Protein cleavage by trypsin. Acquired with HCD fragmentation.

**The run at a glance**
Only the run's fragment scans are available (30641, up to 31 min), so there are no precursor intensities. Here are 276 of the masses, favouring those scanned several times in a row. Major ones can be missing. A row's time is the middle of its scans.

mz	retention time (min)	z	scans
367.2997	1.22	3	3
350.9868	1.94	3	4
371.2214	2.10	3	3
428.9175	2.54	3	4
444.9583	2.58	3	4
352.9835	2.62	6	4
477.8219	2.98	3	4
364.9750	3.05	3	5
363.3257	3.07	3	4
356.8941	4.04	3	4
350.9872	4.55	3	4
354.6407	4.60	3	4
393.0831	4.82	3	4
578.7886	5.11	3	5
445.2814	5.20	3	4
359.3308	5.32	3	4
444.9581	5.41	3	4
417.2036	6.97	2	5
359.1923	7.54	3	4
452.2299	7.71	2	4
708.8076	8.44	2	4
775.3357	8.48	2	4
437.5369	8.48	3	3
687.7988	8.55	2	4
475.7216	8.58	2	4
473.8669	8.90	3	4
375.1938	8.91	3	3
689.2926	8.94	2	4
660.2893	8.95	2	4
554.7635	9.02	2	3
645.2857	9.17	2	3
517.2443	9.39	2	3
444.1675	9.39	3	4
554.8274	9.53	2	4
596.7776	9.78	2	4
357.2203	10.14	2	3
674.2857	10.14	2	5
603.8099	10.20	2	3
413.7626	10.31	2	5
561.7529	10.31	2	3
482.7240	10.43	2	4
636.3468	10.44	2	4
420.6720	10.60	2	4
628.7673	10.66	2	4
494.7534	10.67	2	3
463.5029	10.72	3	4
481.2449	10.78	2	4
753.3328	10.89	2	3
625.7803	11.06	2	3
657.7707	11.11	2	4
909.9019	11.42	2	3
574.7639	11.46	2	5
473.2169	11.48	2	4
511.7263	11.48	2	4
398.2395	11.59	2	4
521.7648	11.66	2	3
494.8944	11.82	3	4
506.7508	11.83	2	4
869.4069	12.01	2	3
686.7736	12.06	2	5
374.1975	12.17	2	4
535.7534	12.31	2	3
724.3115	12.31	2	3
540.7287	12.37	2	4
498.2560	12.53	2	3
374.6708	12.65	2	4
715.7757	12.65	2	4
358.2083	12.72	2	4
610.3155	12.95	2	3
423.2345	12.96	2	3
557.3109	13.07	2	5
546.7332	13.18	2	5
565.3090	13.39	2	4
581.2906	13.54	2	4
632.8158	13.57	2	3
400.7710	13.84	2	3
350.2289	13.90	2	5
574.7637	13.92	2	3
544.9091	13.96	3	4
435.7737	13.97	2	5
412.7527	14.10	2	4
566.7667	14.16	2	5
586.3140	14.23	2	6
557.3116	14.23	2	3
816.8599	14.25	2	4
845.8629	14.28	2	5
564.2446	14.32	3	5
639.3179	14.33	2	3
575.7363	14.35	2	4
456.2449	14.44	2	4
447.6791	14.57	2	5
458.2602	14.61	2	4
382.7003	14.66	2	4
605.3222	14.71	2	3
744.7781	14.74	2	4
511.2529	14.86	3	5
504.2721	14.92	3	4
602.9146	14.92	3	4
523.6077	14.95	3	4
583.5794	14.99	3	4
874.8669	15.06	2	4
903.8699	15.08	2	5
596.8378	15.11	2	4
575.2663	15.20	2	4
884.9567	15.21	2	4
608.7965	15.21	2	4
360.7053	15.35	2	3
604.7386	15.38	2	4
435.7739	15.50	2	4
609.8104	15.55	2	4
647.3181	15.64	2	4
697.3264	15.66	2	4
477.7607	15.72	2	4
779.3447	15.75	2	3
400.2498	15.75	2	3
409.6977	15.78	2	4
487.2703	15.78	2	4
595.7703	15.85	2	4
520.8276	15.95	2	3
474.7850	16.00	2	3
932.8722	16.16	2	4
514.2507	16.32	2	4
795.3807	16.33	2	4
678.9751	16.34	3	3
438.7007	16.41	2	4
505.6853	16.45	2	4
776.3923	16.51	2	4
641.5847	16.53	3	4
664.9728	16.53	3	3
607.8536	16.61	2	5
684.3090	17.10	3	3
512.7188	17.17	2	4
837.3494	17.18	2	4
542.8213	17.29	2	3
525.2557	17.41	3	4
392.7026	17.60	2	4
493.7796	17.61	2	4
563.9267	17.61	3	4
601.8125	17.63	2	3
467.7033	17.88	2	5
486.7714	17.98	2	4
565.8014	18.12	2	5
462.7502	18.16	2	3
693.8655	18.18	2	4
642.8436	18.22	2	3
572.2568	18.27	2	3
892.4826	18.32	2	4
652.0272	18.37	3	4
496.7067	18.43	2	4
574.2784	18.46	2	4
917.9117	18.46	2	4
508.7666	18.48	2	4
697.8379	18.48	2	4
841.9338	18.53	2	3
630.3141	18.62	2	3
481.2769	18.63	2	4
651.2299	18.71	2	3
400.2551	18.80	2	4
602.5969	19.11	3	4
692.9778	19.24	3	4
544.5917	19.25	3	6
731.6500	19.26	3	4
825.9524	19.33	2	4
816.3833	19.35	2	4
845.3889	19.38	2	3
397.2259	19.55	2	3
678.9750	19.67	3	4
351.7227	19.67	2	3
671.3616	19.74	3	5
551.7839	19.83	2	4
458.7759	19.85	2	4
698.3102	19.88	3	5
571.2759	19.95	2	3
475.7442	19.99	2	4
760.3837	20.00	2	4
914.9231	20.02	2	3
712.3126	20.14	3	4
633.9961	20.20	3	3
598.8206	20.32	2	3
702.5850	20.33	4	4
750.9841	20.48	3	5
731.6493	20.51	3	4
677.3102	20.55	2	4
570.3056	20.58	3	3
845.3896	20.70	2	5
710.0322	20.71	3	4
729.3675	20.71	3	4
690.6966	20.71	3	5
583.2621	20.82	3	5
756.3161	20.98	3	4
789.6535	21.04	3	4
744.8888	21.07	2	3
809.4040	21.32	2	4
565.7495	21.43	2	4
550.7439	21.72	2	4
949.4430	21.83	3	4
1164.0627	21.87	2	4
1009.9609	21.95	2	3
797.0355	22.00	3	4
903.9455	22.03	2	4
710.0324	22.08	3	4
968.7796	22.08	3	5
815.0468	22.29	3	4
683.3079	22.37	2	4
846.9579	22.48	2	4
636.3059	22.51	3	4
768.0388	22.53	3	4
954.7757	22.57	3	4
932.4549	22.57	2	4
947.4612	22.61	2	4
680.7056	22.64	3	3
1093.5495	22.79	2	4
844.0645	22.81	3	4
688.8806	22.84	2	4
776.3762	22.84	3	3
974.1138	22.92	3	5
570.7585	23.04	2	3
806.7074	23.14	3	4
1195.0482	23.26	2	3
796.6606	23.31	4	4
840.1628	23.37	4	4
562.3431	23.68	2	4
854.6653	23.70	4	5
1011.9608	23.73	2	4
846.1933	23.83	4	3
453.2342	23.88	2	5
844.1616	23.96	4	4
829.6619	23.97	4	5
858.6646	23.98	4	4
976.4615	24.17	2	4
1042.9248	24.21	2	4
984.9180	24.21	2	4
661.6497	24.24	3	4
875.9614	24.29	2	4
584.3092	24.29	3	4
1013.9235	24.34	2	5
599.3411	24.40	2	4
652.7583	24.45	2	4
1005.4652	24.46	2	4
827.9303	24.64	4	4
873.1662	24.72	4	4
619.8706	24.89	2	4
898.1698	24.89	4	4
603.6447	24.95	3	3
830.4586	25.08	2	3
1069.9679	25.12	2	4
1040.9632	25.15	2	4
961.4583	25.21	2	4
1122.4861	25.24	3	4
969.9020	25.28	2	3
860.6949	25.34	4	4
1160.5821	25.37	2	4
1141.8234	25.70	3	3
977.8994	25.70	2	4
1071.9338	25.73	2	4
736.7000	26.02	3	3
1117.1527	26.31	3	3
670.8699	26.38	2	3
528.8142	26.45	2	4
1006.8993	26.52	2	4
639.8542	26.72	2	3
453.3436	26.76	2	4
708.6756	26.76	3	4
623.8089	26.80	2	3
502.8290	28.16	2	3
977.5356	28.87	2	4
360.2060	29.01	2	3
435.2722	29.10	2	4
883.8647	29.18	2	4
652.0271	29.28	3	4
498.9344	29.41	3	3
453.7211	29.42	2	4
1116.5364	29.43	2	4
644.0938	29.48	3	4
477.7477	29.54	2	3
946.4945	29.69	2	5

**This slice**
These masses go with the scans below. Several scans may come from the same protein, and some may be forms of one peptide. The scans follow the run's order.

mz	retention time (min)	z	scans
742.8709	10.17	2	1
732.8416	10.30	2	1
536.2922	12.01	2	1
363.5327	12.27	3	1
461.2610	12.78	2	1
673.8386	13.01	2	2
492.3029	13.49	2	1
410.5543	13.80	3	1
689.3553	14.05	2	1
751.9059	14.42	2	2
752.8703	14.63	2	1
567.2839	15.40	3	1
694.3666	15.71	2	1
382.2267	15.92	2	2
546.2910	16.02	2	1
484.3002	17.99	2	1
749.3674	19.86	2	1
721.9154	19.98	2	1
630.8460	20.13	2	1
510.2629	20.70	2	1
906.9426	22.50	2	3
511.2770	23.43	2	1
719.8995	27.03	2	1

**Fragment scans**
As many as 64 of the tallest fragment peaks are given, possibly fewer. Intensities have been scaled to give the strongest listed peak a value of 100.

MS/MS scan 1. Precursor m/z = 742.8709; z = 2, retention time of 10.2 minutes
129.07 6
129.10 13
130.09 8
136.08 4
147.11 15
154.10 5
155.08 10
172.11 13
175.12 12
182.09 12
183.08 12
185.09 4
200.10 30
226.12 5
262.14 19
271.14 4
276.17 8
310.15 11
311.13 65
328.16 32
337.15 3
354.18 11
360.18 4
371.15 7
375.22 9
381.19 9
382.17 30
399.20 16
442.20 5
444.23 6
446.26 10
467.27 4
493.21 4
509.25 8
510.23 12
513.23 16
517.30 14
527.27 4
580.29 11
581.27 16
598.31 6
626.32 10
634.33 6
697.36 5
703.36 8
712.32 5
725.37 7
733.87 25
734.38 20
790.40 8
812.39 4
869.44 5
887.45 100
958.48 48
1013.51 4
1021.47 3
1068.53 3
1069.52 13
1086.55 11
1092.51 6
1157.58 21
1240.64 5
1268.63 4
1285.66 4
Annotated peaks:
  147.11 y(1) +K
  262.14 y(2) +D
  375.22 y(3) +I
  446.26 y(4) +A
  517.30 y(5) +A
  703.36 y(7) +GE
  790.40 y(8) +S
  887.45 y(9) +P
  444.23 y(9)^2
  958.48 y(10) +A
  1086.55 y(11) +Q
  1157.58 y(12) +A
  200.10 b(2) +QA
  328.16 b(3) +Q
  399.20 b(4) +A
  129.10 y(1)-18
  130.09 y(1)-17
  1068.53 y(11)-18
  1069.52 y(11)-17
  182.09 b(2)-18
  183.08 b(2)-17
  310.15 b(3)-18
  311.13 b(3)-17
  381.19 b(4)-18
  382.17 b(4)-17
  509.25 b(5)-18
  510.23 b(5)-17
  580.29 b(6)-18
  581.27 b(6)-17
  1021.47 b(11)-18
  1092.51 b(12)-18
  172.11 a(2)
  733.87 p-18^2
  185.09 internal-PS
  271.14 internal-AQA
  371.15 internal-PSGE
  442.20 internal-PSGEA
  513.23 internal-PSGEAA
Candidate sequences:
* QAQAQAPSGEAAIDK	very strong, 99%

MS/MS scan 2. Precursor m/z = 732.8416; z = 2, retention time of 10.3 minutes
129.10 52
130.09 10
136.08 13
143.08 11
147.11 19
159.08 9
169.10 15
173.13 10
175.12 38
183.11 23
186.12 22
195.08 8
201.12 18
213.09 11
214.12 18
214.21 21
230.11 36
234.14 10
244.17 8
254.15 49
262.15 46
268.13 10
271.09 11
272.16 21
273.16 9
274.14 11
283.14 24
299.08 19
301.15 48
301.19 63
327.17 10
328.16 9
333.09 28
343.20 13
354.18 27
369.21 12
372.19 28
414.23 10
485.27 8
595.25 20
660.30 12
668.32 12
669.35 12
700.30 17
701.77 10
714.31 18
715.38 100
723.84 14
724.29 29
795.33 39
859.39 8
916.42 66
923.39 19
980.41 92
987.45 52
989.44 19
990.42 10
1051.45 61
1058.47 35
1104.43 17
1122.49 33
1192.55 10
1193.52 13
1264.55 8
Annotated peaks:
  175.12 y(1) +R
  262.15 y(2) +S
  595.25 y(5) +AM(+15.99)D
  724.29 y(6) +E
  795.33 y(7) +A
  923.39 y(8) +Q
  980.41 y(9) +G
  1051.45 y(10) +A
  1122.49 y(11) +A
  1193.52 y(12) +A
  1264.55 y(13) +A
  201.12 b(2) +IS
  272.16 b(3) +A
  343.20 b(4) +A
  414.23 b(5) +A
  485.27 b(6) +A
  859.39 y(8)-64
  916.42 y(9)-64
  987.45 y(10)-64
  183.11 b(2)-18
  254.15 b(3)-18
  173.13 a(2)
  244.17 a(3)
  723.84 p-18^2
  214.12 internal-AAA
  230.11 internal-SAA
  301.15 internal-SAAA
  328.16 internal-AAGQ
Candidate sequences:
* ISAAAAGQAEAM(+15.99)DSR	very strong, 99%

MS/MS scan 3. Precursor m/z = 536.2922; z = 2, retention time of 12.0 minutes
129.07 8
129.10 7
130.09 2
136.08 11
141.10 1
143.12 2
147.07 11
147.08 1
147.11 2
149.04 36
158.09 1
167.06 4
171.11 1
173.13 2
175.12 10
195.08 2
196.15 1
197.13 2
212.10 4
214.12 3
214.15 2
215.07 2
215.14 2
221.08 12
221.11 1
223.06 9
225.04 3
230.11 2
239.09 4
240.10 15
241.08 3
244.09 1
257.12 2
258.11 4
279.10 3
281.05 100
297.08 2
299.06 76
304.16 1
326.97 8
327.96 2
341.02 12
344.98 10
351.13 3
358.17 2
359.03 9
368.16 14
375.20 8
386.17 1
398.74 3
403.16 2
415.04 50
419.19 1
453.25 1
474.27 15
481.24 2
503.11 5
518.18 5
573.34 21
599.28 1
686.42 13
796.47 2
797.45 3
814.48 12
Annotated peaks:
  175.12 y(1) +R
  304.16 y(2) +E
  375.20 y(3) +A
  474.27 y(4) +V
  573.34 y(5) +V
  686.42 y(6) +I
  814.48 y(7) +Q
  258.11 b(2) +EQ
  386.17 b(3) +Q
  158.09 y(1)-17
  796.47 y(7)-18
  797.45 y(7)-17
  398.74 y(7)-18^2
  240.10 b(2)-18
  241.08 b(2)-17
  368.16 b(3)-18
  481.24 b(4)-18
  230.11 a(2)
  358.17 a(3)
Candidate sequences:
* EQQIVVAER	very strong, 99%

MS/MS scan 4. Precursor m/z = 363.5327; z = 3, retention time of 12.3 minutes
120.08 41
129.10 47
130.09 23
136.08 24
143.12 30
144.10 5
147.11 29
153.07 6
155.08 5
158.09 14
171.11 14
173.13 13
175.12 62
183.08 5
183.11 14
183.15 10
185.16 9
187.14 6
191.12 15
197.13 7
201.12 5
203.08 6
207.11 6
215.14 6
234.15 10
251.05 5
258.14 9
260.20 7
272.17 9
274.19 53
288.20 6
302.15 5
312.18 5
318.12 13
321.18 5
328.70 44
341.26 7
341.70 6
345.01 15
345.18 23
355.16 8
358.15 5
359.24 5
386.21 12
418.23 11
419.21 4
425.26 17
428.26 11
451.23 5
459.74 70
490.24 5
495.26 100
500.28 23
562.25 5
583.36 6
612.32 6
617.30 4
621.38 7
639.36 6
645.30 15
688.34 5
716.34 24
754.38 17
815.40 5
Annotated peaks:
  175.12 y(1) +R
  274.19 y(2) +V
  500.28 y(4) +PE
  328.70 y(5)^2 +R
  386.21 y(6)^2 +D
  459.74 y(7)^2 +F
  495.26 y(8)^2 +A
  171.11 b(2) +VA
  815.40 b(7)
  158.09 y(1)-17
  639.36 y(5)-17
  754.38 y(6)-17
  451.23 y(7)-17^2
  143.12 a(2)
  419.21 internal-FDR
  490.24 internal-AFDR
  120.08 imm. F
Candidate sequences:
* VAFDRPEVR	very strong, 99%

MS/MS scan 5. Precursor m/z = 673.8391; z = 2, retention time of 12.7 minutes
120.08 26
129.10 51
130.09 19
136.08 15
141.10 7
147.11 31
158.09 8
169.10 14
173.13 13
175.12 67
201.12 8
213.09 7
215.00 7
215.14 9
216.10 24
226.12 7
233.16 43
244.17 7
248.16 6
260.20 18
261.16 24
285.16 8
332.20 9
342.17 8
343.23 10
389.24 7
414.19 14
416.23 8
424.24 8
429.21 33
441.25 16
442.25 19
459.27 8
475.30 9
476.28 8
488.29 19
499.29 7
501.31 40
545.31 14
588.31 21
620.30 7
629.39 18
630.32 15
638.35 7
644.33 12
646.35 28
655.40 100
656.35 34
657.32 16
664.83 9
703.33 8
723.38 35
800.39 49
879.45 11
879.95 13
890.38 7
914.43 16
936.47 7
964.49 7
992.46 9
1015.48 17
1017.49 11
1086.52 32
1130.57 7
Annotated peaks:
  175.12 y(1) +R
  416.23 y(4) +GPS
  588.31 y(6) +AT
  703.33 y(7) +D
  800.39 y(8) +P
  914.43 y(9) +N
  1015.48 y(10) +T
  1086.52 y(11) +A
  261.16 b(2) +FI
  332.20 b(3) +A
  158.09 y(1)-17
  342.17 y(3)-17
  233.16 a(2)
  664.83 p-18^2
  120.08 imm. F
Candidate sequences:
* FIATNPDATGPSR	very strong, 99%

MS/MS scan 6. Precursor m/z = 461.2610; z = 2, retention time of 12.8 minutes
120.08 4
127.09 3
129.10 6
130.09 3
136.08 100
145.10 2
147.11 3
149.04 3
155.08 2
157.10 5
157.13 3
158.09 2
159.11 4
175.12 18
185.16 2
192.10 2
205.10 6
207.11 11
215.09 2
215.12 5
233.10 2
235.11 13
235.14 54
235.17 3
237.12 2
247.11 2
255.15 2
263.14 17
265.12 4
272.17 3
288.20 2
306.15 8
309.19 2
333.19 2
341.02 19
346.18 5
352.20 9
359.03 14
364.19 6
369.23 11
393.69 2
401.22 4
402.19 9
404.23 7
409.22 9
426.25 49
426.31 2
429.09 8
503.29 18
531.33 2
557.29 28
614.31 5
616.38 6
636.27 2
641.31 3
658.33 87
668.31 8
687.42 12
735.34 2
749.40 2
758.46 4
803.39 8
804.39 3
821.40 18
Annotated peaks:
  175.12 y(1) +R
  333.19 y(3) +TG
  404.23 y(4) +A
  503.29 y(5) +V
  616.38 y(6) +I
  687.42 y(7) +A
  758.46 y(8) +A
  235.11 b(2) +YA
  306.15 b(3) +A
  158.09 y(1)-17
  401.22 b(4)-18
  207.11 a(2)
  136.08 imm. Y
Candidate sequences:
* YAAIVATGR	very strong, 99%
Further peaks fit a co-eluting peptide: VYTMGPPR (2+), giving b(2) 263.14, y(2) 272.17, b(3) 364.19, y(3) 369.23, y(4) 426.25, y(5) 557.29, y(6) 658.33, y(7) 821.40

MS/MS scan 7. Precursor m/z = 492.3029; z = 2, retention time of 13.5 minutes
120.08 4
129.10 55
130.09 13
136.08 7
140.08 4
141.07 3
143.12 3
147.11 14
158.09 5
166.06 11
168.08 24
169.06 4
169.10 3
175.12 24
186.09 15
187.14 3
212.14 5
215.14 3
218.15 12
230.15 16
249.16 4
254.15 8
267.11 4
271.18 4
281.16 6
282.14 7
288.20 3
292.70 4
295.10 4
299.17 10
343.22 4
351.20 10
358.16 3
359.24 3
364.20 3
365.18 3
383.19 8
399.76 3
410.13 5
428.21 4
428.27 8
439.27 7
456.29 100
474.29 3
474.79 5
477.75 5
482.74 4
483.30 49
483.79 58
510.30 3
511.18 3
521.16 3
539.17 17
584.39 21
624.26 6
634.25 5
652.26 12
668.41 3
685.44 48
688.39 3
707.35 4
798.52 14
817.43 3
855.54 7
Annotated peaks:
  175.12 y(1) +R
  288.20 y(2) +L
  359.24 y(3) +A
  685.44 y(7)
  343.22 y(7)^2
  798.52 y(8) +L
  399.76 y(8)^2
  855.54 y(9) +G
  428.27 y(9)^2
  186.09 b(3) +AGG
  299.17 b(4) +L
  271.18 y(2)-17
  668.41 y(7)-17
  168.08 b(3)-18
  281.16 b(4)-18
  158.09 a(3)
  483.79 p-17^2
Candidate sequences:
* AGGLALAAALR	very strong, 99%

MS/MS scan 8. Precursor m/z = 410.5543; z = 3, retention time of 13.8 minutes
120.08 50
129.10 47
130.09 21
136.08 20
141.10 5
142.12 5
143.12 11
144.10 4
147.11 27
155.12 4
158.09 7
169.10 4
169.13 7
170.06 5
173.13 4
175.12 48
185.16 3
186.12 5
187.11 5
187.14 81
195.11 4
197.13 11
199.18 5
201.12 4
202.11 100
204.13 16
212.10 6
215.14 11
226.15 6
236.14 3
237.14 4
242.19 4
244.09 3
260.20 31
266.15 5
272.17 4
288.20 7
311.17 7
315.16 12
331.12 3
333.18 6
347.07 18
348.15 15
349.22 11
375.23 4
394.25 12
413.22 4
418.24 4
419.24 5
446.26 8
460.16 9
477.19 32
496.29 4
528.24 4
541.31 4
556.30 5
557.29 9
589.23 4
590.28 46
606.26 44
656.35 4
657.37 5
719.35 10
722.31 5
Annotated peaks:
  147.11 y(1) +K
  204.13 y(2) +G
  333.18 y(3) +E
  446.26 y(4) +L
  226.15 b(2) +KP
  394.25 b(4) +PA
  541.31 b(5) +F
  656.35 b(6) +D
  129.10 y(1)-18
  130.09 y(1)-17
  186.12 y(2)-18
  187.11 y(2)-17
  315.16 y(3)-18
  556.30 y(5)-18
  557.29 y(5)-17
  266.15 internal-PPA
  413.22 internal-PPAF
  120.08 imm. F
Candidate sequences:
* KPPAFDQLEGK	very strong, 99%

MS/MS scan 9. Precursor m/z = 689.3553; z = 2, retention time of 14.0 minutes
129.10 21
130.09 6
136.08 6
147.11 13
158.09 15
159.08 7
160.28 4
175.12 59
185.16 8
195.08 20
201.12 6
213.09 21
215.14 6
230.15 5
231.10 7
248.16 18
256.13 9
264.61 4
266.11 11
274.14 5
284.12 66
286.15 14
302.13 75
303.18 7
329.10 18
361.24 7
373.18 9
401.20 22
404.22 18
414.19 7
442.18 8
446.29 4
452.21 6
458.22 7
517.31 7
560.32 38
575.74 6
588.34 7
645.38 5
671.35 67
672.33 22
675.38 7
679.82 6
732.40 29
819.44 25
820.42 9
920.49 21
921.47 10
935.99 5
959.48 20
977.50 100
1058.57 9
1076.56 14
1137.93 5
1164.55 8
Annotated peaks:
  175.12 y(1) +R
  303.18 y(2) +Q
  404.22 y(3) +T
  517.31 y(4) +I
  588.34 y(5) +A
  675.38 y(6) +S
  732.40 y(7) +G
  819.44 y(8) +S
  920.49 y(9) +T
  977.50 y(10) +G
  1076.56 y(11) +V
  231.10 b(2) +(+42.01)-TS
  302.13 b(3) +A
  401.20 b(4) +V
  458.22 b(5) +G
  158.09 y(1)-17
  286.15 y(2)-17
  959.48 y(10)-18
  1058.57 y(11)-18
  213.09 b(2)-18
  284.12 b(3)-18
  274.14 a(3)
  159.08 internal-SA
  215.14 internal-IT
Candidate sequences:
* (+42.01)-TSAVGTSGSAITQR	very strong, 99%

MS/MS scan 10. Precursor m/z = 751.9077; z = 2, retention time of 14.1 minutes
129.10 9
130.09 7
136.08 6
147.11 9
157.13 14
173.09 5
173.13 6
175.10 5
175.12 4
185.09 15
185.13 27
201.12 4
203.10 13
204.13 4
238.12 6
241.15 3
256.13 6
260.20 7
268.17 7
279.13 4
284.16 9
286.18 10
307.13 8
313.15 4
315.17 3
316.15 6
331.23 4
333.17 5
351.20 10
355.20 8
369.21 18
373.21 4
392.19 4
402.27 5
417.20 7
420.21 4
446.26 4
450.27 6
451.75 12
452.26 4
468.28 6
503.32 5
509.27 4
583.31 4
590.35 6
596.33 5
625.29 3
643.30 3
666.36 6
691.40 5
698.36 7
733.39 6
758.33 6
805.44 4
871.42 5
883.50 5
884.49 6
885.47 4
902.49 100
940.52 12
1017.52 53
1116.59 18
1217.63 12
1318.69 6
Annotated peaks:
  147.11 y(1) +K
  260.20 y(2) +L
  331.23 y(3) +A
  402.27 y(4) +A
  503.32 y(5) +T
  590.35 y(6) +S
  691.40 y(7) +T
  805.44 y(8) +N
  902.49 y(9) +P
  451.75 y(9)^2
  1017.52 y(10) +D
  509.27 y(10)^2
  1116.59 y(11) +V
  1217.63 y(12) +T
  1318.69 y(13) +T
  185.13 b(2) +IA
  286.18 b(3) +T
  129.10 y(1)-18
  130.09 y(1)-17
  884.49 y(9)-18
  885.47 y(9)-17
  268.17 b(3)-18
  369.21 b(4)-18
  468.28 b(5)-18
  583.31 b(6)-18
  157.13 a(2)
  173.09 internal-AT
  173.13 internal-TV-28
  185.09 internal-TT-18
  201.12 internal-TV
  203.10 internal-TT
  313.15 internal-PNT
  316.15 internal-TVD
  373.21 internal-ATTV
  417.20 internal-TTVD
Candidate sequences:
* IATTVDPNTSTAALK	very strong, 99%

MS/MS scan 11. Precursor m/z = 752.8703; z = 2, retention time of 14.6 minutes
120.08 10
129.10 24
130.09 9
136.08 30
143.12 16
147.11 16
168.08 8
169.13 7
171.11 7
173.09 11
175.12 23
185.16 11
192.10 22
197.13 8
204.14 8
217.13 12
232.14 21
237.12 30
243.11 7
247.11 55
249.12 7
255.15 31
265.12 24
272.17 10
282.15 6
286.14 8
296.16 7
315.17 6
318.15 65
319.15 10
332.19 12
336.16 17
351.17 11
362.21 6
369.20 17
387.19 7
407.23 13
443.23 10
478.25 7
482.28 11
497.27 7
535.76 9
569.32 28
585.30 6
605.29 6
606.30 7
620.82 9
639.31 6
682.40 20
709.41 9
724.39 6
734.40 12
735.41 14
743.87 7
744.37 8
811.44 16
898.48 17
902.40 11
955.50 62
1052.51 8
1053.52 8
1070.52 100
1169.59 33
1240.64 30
Annotated peaks:
  175.12 y(1) +R
  232.14 y(2) +G
  369.20 y(3) +H
  482.28 y(4) +L
  569.32 y(5) +S
  682.40 y(6) +L
  811.44 y(7) +E
  898.48 y(8) +S
  955.50 y(9) +G
  478.25 y(9)^2
  1070.52 y(10) +D
  535.76 y(10)^2
  1169.59 y(11) +V
  585.30 y(11)^2
  1240.64 y(12) +A
  620.82 y(12)^2
  265.12 b(2) +YT
  336.16 b(3) +A
  1052.51 y(10)-18
  247.11 b(2)-18
  318.15 b(3)-18
  237.12 a(2)
  743.87 p-18^2
  744.37 p-17^2
  143.12 internal-AV-28
  171.11 internal-AV
  173.09 internal-TA
  286.14 internal-AVD
  387.19 internal-TAVD
  136.08 imm. Y
  1053.52 y(10)-18+i
Candidate sequences:
* YTAVDGSELSLHGR	very strong, 99%

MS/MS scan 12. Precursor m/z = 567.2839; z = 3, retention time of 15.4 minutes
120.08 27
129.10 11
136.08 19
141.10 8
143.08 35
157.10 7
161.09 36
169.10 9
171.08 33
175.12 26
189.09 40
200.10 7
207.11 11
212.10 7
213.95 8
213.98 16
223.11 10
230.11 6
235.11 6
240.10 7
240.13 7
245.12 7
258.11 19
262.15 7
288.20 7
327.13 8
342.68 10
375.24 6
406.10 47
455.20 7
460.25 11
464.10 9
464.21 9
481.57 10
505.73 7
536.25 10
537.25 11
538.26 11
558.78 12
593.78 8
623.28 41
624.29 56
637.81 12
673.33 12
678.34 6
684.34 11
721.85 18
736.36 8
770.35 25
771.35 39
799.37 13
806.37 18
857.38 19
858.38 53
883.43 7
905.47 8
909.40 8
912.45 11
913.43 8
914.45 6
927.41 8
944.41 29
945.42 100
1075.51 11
Annotated peaks:
  175.12 y(1) +R
  460.25 y(4) +GVE
  684.34 y(6) +SH
  342.68 y(6)^2
  799.37 y(7) +D
  912.45 y(8) +L
  1075.51 y(9) +Y
  538.26 y(9)^2
  637.81 y(11)^2 +AQ
  673.33 y(12)^2 +A
  721.85 y(13)^2 +P
  157.10 b(2) +VG
  593.78 y(10)-17^2
  240.13 b(3)-18
  129.10 a(2)
  136.08 imm. Y
Candidate sequences:
* VGTPAAQYLDSHGVER	very strong, 99%

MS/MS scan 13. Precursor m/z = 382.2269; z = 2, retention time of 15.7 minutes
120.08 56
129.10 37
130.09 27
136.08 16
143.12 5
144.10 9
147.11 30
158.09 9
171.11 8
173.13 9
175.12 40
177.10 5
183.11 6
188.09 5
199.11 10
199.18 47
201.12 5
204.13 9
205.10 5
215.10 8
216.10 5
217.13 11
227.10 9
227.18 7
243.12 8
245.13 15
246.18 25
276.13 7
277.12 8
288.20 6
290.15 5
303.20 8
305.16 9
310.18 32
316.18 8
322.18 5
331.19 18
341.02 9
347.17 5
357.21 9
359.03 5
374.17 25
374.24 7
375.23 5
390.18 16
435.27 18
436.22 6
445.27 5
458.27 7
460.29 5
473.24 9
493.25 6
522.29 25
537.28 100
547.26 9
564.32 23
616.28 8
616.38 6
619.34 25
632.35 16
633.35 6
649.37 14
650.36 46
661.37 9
Annotated peaks:
  147.11 y(1) +K
  204.13 y(2) +G
  303.20 y(3) +V
  374.24 y(4) +A
  445.27 y(5) +A
  649.37 y(7) +GF
  171.11 b(2) +LG
  129.10 y(1)-18
  130.09 y(1)-17
  357.21 y(4)-17
  143.12 a(2)
  120.08 imm. F
Candidate sequences:
* LGFAAVGK picked at isotope +1	strong, 90%
* LGASLFR	very weak, 5%
The fragments do not clearly separate these candidates.

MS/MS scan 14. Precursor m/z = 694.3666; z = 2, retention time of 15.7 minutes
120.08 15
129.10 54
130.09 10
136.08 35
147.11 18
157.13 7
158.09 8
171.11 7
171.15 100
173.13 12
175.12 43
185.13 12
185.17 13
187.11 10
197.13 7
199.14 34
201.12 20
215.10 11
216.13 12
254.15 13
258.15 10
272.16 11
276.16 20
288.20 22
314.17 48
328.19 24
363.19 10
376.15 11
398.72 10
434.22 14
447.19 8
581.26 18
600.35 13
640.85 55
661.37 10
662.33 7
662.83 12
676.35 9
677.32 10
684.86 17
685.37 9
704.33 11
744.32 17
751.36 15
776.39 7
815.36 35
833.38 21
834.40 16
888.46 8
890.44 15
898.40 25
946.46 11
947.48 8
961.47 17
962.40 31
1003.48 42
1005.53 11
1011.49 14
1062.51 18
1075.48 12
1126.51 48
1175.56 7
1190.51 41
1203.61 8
Annotated peaks:
  175.12 y(1) +R
  661.37 y(7)
  776.39 y(8) +D
  890.44 y(10) +GG
  961.47 y(11) +A
  1175.56 y(13) +DV
  328.19 b(3) +VID
  158.09 y(1)-17
  185.17 a(2)
Candidate sequences:
* VIDVAGGDLGSSAAR	strong, 90%
Further peaks fit a co-eluting peptide: VVDLM(+15.99)AYM(+15.99)ASKE (2+), giving b(2) 199.14, b(3) 314.17, y(3) 363.19, y(4) 434.22, y(5) 581.26, y(7) 815.36, y(8) 962.40, y(9) 1075.48, y(10) 1190.51

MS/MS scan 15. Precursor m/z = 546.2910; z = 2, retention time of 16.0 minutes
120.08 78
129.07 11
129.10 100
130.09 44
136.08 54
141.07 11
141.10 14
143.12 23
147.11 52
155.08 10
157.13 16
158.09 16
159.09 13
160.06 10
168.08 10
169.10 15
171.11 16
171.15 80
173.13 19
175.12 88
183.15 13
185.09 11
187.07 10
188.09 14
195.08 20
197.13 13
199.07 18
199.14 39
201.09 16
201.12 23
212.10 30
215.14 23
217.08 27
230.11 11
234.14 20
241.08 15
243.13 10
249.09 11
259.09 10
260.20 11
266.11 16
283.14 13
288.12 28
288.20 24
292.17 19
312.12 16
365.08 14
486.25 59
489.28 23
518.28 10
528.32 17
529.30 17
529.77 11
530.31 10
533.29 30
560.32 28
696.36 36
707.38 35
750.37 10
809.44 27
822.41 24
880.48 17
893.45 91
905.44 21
Annotated peaks:
  175.12 y(1) +R
  489.28 y(5)
  560.32 y(6) +A
  707.38 y(7) +F
  822.41 y(8) +D
  893.45 y(9) +A
  199.14 b(2) +VV
  158.09 y(1)-17
  171.15 a(2)
  120.08 imm. F
Candidate sequences:
* VVADFAAAATR	strong, 90%

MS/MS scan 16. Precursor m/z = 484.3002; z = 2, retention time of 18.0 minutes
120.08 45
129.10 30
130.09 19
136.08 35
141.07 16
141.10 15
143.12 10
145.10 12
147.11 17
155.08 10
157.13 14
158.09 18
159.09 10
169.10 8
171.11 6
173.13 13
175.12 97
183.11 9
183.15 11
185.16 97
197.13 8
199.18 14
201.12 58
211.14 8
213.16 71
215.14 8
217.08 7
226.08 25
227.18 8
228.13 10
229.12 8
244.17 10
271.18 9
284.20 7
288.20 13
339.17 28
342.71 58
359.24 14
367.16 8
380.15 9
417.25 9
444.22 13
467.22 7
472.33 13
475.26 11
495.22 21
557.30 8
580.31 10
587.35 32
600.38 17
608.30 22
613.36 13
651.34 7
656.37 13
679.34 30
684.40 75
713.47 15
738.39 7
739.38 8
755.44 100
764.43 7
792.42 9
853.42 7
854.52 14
Annotated peaks:
  175.12 y(1) +R
  417.25 y(3) +LE
  587.35 y(5) +GI
  684.40 y(6) +P
  342.71 y(6)^2
  755.44 y(7) +A
  854.52 y(8) +V
  213.16 b(2) +IV
  284.20 b(3) +A
  158.09 y(1)-17
  185.16 a(2)
  141.10 internal-AP-28
  143.12 internal-VA-28
  155.08 internal-PG
  169.10 internal-AP
  171.11 internal-VA
  199.18 internal-IL-28
  227.18 internal-IL
Candidate sequences:
* IVAPGILER	very strong, 98%
Further peaks fit a co-eluting peptide: EHVIEALR (2+), giving y(2) 288.20, y(3) 359.24, b(5) 608.30, b(6) 679.34, b(7) 792.42

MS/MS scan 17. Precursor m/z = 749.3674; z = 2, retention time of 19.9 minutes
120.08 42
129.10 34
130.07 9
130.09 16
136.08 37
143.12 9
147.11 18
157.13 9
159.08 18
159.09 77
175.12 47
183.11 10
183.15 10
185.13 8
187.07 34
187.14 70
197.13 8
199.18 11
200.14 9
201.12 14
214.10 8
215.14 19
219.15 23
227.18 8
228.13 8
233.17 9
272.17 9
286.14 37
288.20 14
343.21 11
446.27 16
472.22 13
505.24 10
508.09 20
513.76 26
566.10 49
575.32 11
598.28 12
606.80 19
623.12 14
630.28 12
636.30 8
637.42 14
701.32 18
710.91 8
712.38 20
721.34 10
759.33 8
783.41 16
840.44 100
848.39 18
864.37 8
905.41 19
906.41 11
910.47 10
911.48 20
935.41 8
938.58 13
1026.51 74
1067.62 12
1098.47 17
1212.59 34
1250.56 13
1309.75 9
Annotated peaks:
  175.12 y(1) +R
  288.20 y(2) +L
  446.27 y(4) +SA
  575.32 y(5) +E
  712.38 y(6) +H
  783.41 y(7) +A
  840.44 y(8) +G
  1026.51 y(9) +W
  513.76 y(9)^2
  1212.59 y(10) +W
  606.80 y(10)^2
  187.07 b(2) +DA
  286.14 b(3) +V
  472.22 b(4) +W
  505.24 y(9)-17^2
  598.28 y(10)-17^2
  905.41 b(8)-18
  159.08 a(2)
  157.13 internal-AL-28
  185.13 internal-AL
  159.09 imm. W
Candidate sequences:
* DAVWWGAHESALR	very strong, 99%

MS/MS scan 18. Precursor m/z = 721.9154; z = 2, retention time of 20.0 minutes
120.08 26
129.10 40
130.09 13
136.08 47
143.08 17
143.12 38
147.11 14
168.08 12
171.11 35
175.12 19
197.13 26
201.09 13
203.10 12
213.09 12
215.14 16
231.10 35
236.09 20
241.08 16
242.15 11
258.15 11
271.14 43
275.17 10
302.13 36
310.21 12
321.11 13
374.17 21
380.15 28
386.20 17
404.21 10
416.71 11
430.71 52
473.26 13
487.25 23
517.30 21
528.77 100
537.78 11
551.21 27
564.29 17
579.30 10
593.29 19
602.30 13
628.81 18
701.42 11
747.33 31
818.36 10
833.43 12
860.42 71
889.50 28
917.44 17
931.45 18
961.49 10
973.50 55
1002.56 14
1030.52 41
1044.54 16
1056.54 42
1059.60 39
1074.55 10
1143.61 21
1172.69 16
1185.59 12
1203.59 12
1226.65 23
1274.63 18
Annotated peaks:
  147.11 y(1) +K
  275.17 y(2) +Q
  404.21 y(3) +E
  517.30 y(4) +I
  701.42 y(6) +AI
  889.50 y(8) +ST
  1059.60 y(10) +GL
  1172.69 y(11) +L
  143.08 b(2) +AA
  271.14 b(3) +Q
  129.10 y(1)-18
  130.09 y(1)-17
  258.15 y(2)-17
  386.20 y(3)-18
Candidate sequences:
* AAQLGLSTAIIEQK	very strong, 99%

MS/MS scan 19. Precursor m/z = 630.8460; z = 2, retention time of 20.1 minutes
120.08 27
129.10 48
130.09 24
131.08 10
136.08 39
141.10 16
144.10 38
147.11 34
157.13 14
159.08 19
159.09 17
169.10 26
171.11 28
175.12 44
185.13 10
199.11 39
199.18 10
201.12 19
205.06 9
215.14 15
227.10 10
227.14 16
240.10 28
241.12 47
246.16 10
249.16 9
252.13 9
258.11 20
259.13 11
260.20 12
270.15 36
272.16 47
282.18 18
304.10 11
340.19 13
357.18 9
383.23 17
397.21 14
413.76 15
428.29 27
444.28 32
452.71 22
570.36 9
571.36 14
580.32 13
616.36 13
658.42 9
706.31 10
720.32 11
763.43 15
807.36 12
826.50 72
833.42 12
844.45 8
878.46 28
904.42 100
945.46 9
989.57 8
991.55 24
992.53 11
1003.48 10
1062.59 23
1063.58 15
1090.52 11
Annotated peaks:
  147.11 y(1) +K
  260.20 y(2) +I
  428.29 y(4) +PA
  616.36 y(6) +TS
  763.43 y(7) +F
  878.46 y(8) +D
  991.55 y(9) +L
  1062.59 y(10) +A
  580.32 y(11)^2 +P
  199.11 b(2) +TP
  270.15 b(3) +A
  383.23 b(4) +L
  833.42 b(8)
  129.10 y(1)-18
  130.09 y(1)-17
  252.13 b(3)-18
  171.11 a(2)
  282.18 internal-PAL
  357.18 internal-TSPA
  397.21 internal-PALD
  120.08 imm. F
Candidate sequences:
* TPALDFTSPAIK	very strong, 99%

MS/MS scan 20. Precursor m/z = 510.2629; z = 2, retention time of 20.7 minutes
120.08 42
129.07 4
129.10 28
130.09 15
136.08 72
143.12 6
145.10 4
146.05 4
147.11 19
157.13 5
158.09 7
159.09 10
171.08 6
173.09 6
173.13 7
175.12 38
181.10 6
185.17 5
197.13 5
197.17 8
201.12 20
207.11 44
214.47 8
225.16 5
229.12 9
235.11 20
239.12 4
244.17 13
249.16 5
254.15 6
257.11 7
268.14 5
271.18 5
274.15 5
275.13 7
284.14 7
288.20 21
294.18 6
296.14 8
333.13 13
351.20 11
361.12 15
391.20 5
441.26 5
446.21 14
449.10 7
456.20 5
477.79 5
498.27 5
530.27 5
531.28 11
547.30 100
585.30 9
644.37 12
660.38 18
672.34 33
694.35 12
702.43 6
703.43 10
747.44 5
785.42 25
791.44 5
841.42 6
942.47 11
Annotated peaks:
  147.11 y(1) +K
  294.18 y(2) +F
  351.20 y(3) +G
  498.27 y(4) +F
  585.30 y(5) +S
  672.34 y(6) +S
  785.42 y(7) +I
  235.11 b(2) +AY
  129.10 y(1)-18
  130.09 y(1)-17
  207.11 a(2)
  120.08 imm. F
  136.08 imm. Y
Candidate sequences:
* AYISSFGFK	very strong, 99%

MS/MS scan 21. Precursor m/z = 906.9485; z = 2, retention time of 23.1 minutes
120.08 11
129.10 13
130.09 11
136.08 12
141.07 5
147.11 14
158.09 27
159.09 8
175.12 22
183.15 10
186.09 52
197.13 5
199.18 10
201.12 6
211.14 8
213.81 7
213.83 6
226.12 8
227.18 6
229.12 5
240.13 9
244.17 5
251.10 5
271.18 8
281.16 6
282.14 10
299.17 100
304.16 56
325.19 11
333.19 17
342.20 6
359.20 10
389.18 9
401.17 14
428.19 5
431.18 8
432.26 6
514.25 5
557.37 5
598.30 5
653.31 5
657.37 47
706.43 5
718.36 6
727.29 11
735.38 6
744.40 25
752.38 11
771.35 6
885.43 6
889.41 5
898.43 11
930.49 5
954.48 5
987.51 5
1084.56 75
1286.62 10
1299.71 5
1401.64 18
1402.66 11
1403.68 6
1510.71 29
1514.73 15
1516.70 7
Annotated peaks:
  147.11 y(1) +K
  333.19 y(2) +W
  432.26 y(3) +V
  657.37 y(5) +PQ
  744.40 y(6) +S
  930.49 y(7) +W
  987.51 y(8) +G
  1084.56 y(9) +P
  1286.62 y(11) +SD
  1401.64 y(12) +D
  1514.73 y(13) +I
  186.09 b(2) +NA
  299.17 b(3) +I
  129.10 y(1)-18
  130.09 y(1)-17
  281.16 b(3)-18
  282.14 b(3)-17
  158.09 a(2)
  271.18 a(3)
  898.43 p-17^2
  199.18 internal-II-28
  201.12 internal-ID-28
  226.12 internal-PQ
  227.18 internal-II
  229.12 internal-ID
  325.19 internal-PQV
  342.20 internal-IID
  428.19 internal-PGWS
  431.18 internal-IDSD
  653.31 internal-PGWSPQ
  159.09 imm. W
Candidate sequences:
* NAIIDSDPGWSPQVWK	very strong, 99%

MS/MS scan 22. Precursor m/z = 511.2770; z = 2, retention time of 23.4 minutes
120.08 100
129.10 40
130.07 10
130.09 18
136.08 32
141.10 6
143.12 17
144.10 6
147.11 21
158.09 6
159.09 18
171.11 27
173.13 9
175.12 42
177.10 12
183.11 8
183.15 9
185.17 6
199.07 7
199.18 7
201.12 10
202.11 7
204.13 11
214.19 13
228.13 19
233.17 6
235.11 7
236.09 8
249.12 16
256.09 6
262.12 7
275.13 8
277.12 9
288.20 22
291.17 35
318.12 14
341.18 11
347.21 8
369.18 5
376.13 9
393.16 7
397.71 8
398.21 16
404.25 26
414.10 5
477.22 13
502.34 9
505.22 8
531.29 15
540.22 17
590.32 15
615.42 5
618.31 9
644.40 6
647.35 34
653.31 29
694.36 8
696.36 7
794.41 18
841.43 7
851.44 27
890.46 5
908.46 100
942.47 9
Annotated peaks:
  147.11 y(1) +K
  204.13 y(2) +G
  291.17 y(3) +S
  404.25 y(4) +L
  647.35 y(6) +GW
  851.44 y(8) +GF
  908.46 y(9) +G
  171.11 b(2) +IG
  228.13 b(3) +G
  618.31 b(6) +FGW
  129.10 y(1)-18
  130.09 y(1)-17
  143.12 a(2)
  173.13 internal-LS-28
  183.11 internal-LS-18
  201.12 internal-LS
  262.12 internal-GGF
  120.08 imm. F
  159.09 imm. W
Candidate sequences:
* IGGFGWLSGK	very strong, 99%

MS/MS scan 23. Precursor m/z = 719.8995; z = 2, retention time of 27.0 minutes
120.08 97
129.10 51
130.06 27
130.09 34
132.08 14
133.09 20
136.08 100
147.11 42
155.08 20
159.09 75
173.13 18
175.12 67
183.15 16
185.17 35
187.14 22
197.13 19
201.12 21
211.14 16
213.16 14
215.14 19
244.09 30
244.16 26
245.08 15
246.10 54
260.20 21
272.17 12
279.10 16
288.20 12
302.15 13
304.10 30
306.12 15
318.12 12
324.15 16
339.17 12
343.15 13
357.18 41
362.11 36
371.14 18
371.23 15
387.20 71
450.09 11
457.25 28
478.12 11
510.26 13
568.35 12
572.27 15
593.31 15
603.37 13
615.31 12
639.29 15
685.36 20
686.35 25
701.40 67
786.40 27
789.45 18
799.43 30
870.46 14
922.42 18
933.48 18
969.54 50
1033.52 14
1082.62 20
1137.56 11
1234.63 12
Annotated peaks:
  175.12 y(1) +R
  387.20 y(3) +PD
  615.31 y(5) +LD
  686.35 y(6) +A
  799.43 y(7) +L
  969.54 y(9) +GL
  1082.62 y(10) +I
  244.09 b(2) +QD
  357.18 b(3) +L
  339.17 b(3)-18
  510.26 b(5)-17
Candidate sequences:
* QDLIGLLALDPDR	very strong, 99%

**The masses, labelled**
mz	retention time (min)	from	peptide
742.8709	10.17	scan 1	QAQAQAPSGEAAIDK
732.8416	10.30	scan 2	ISAAAAGQAEAM(+15.99)DSR
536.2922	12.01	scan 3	EQQIVVAER
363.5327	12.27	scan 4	VAFDRPEVR
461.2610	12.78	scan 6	YAAIVATGR
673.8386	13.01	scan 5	FIATNPDATGPSR
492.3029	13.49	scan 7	AGGLALAAALR
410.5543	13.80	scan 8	KPPAFDQLEGK
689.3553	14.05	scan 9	(+42.01)-TSAVGTSGSAITQR
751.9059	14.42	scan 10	IATTVDPNTSTAALK
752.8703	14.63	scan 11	YTAVDGSELSLHGR
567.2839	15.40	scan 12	VGTPAAQYLDSHGVER
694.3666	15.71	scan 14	VIDVAGGDLGSSAAR
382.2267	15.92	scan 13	LGFAAVGK picked at isotope +1
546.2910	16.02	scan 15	VVADFAAAATR
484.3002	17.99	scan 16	IVAPGILER
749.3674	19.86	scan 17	DAVWWGAHESALR
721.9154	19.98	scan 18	AAQLGLSTAIIEQK
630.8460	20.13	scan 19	TPALDFTSPAIK
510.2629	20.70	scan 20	AYISSFGFK
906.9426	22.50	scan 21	NAIIDSDPGWSPQVWK
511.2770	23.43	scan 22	IGGFGWLSGK
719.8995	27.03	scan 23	QDLIGLLALDPDR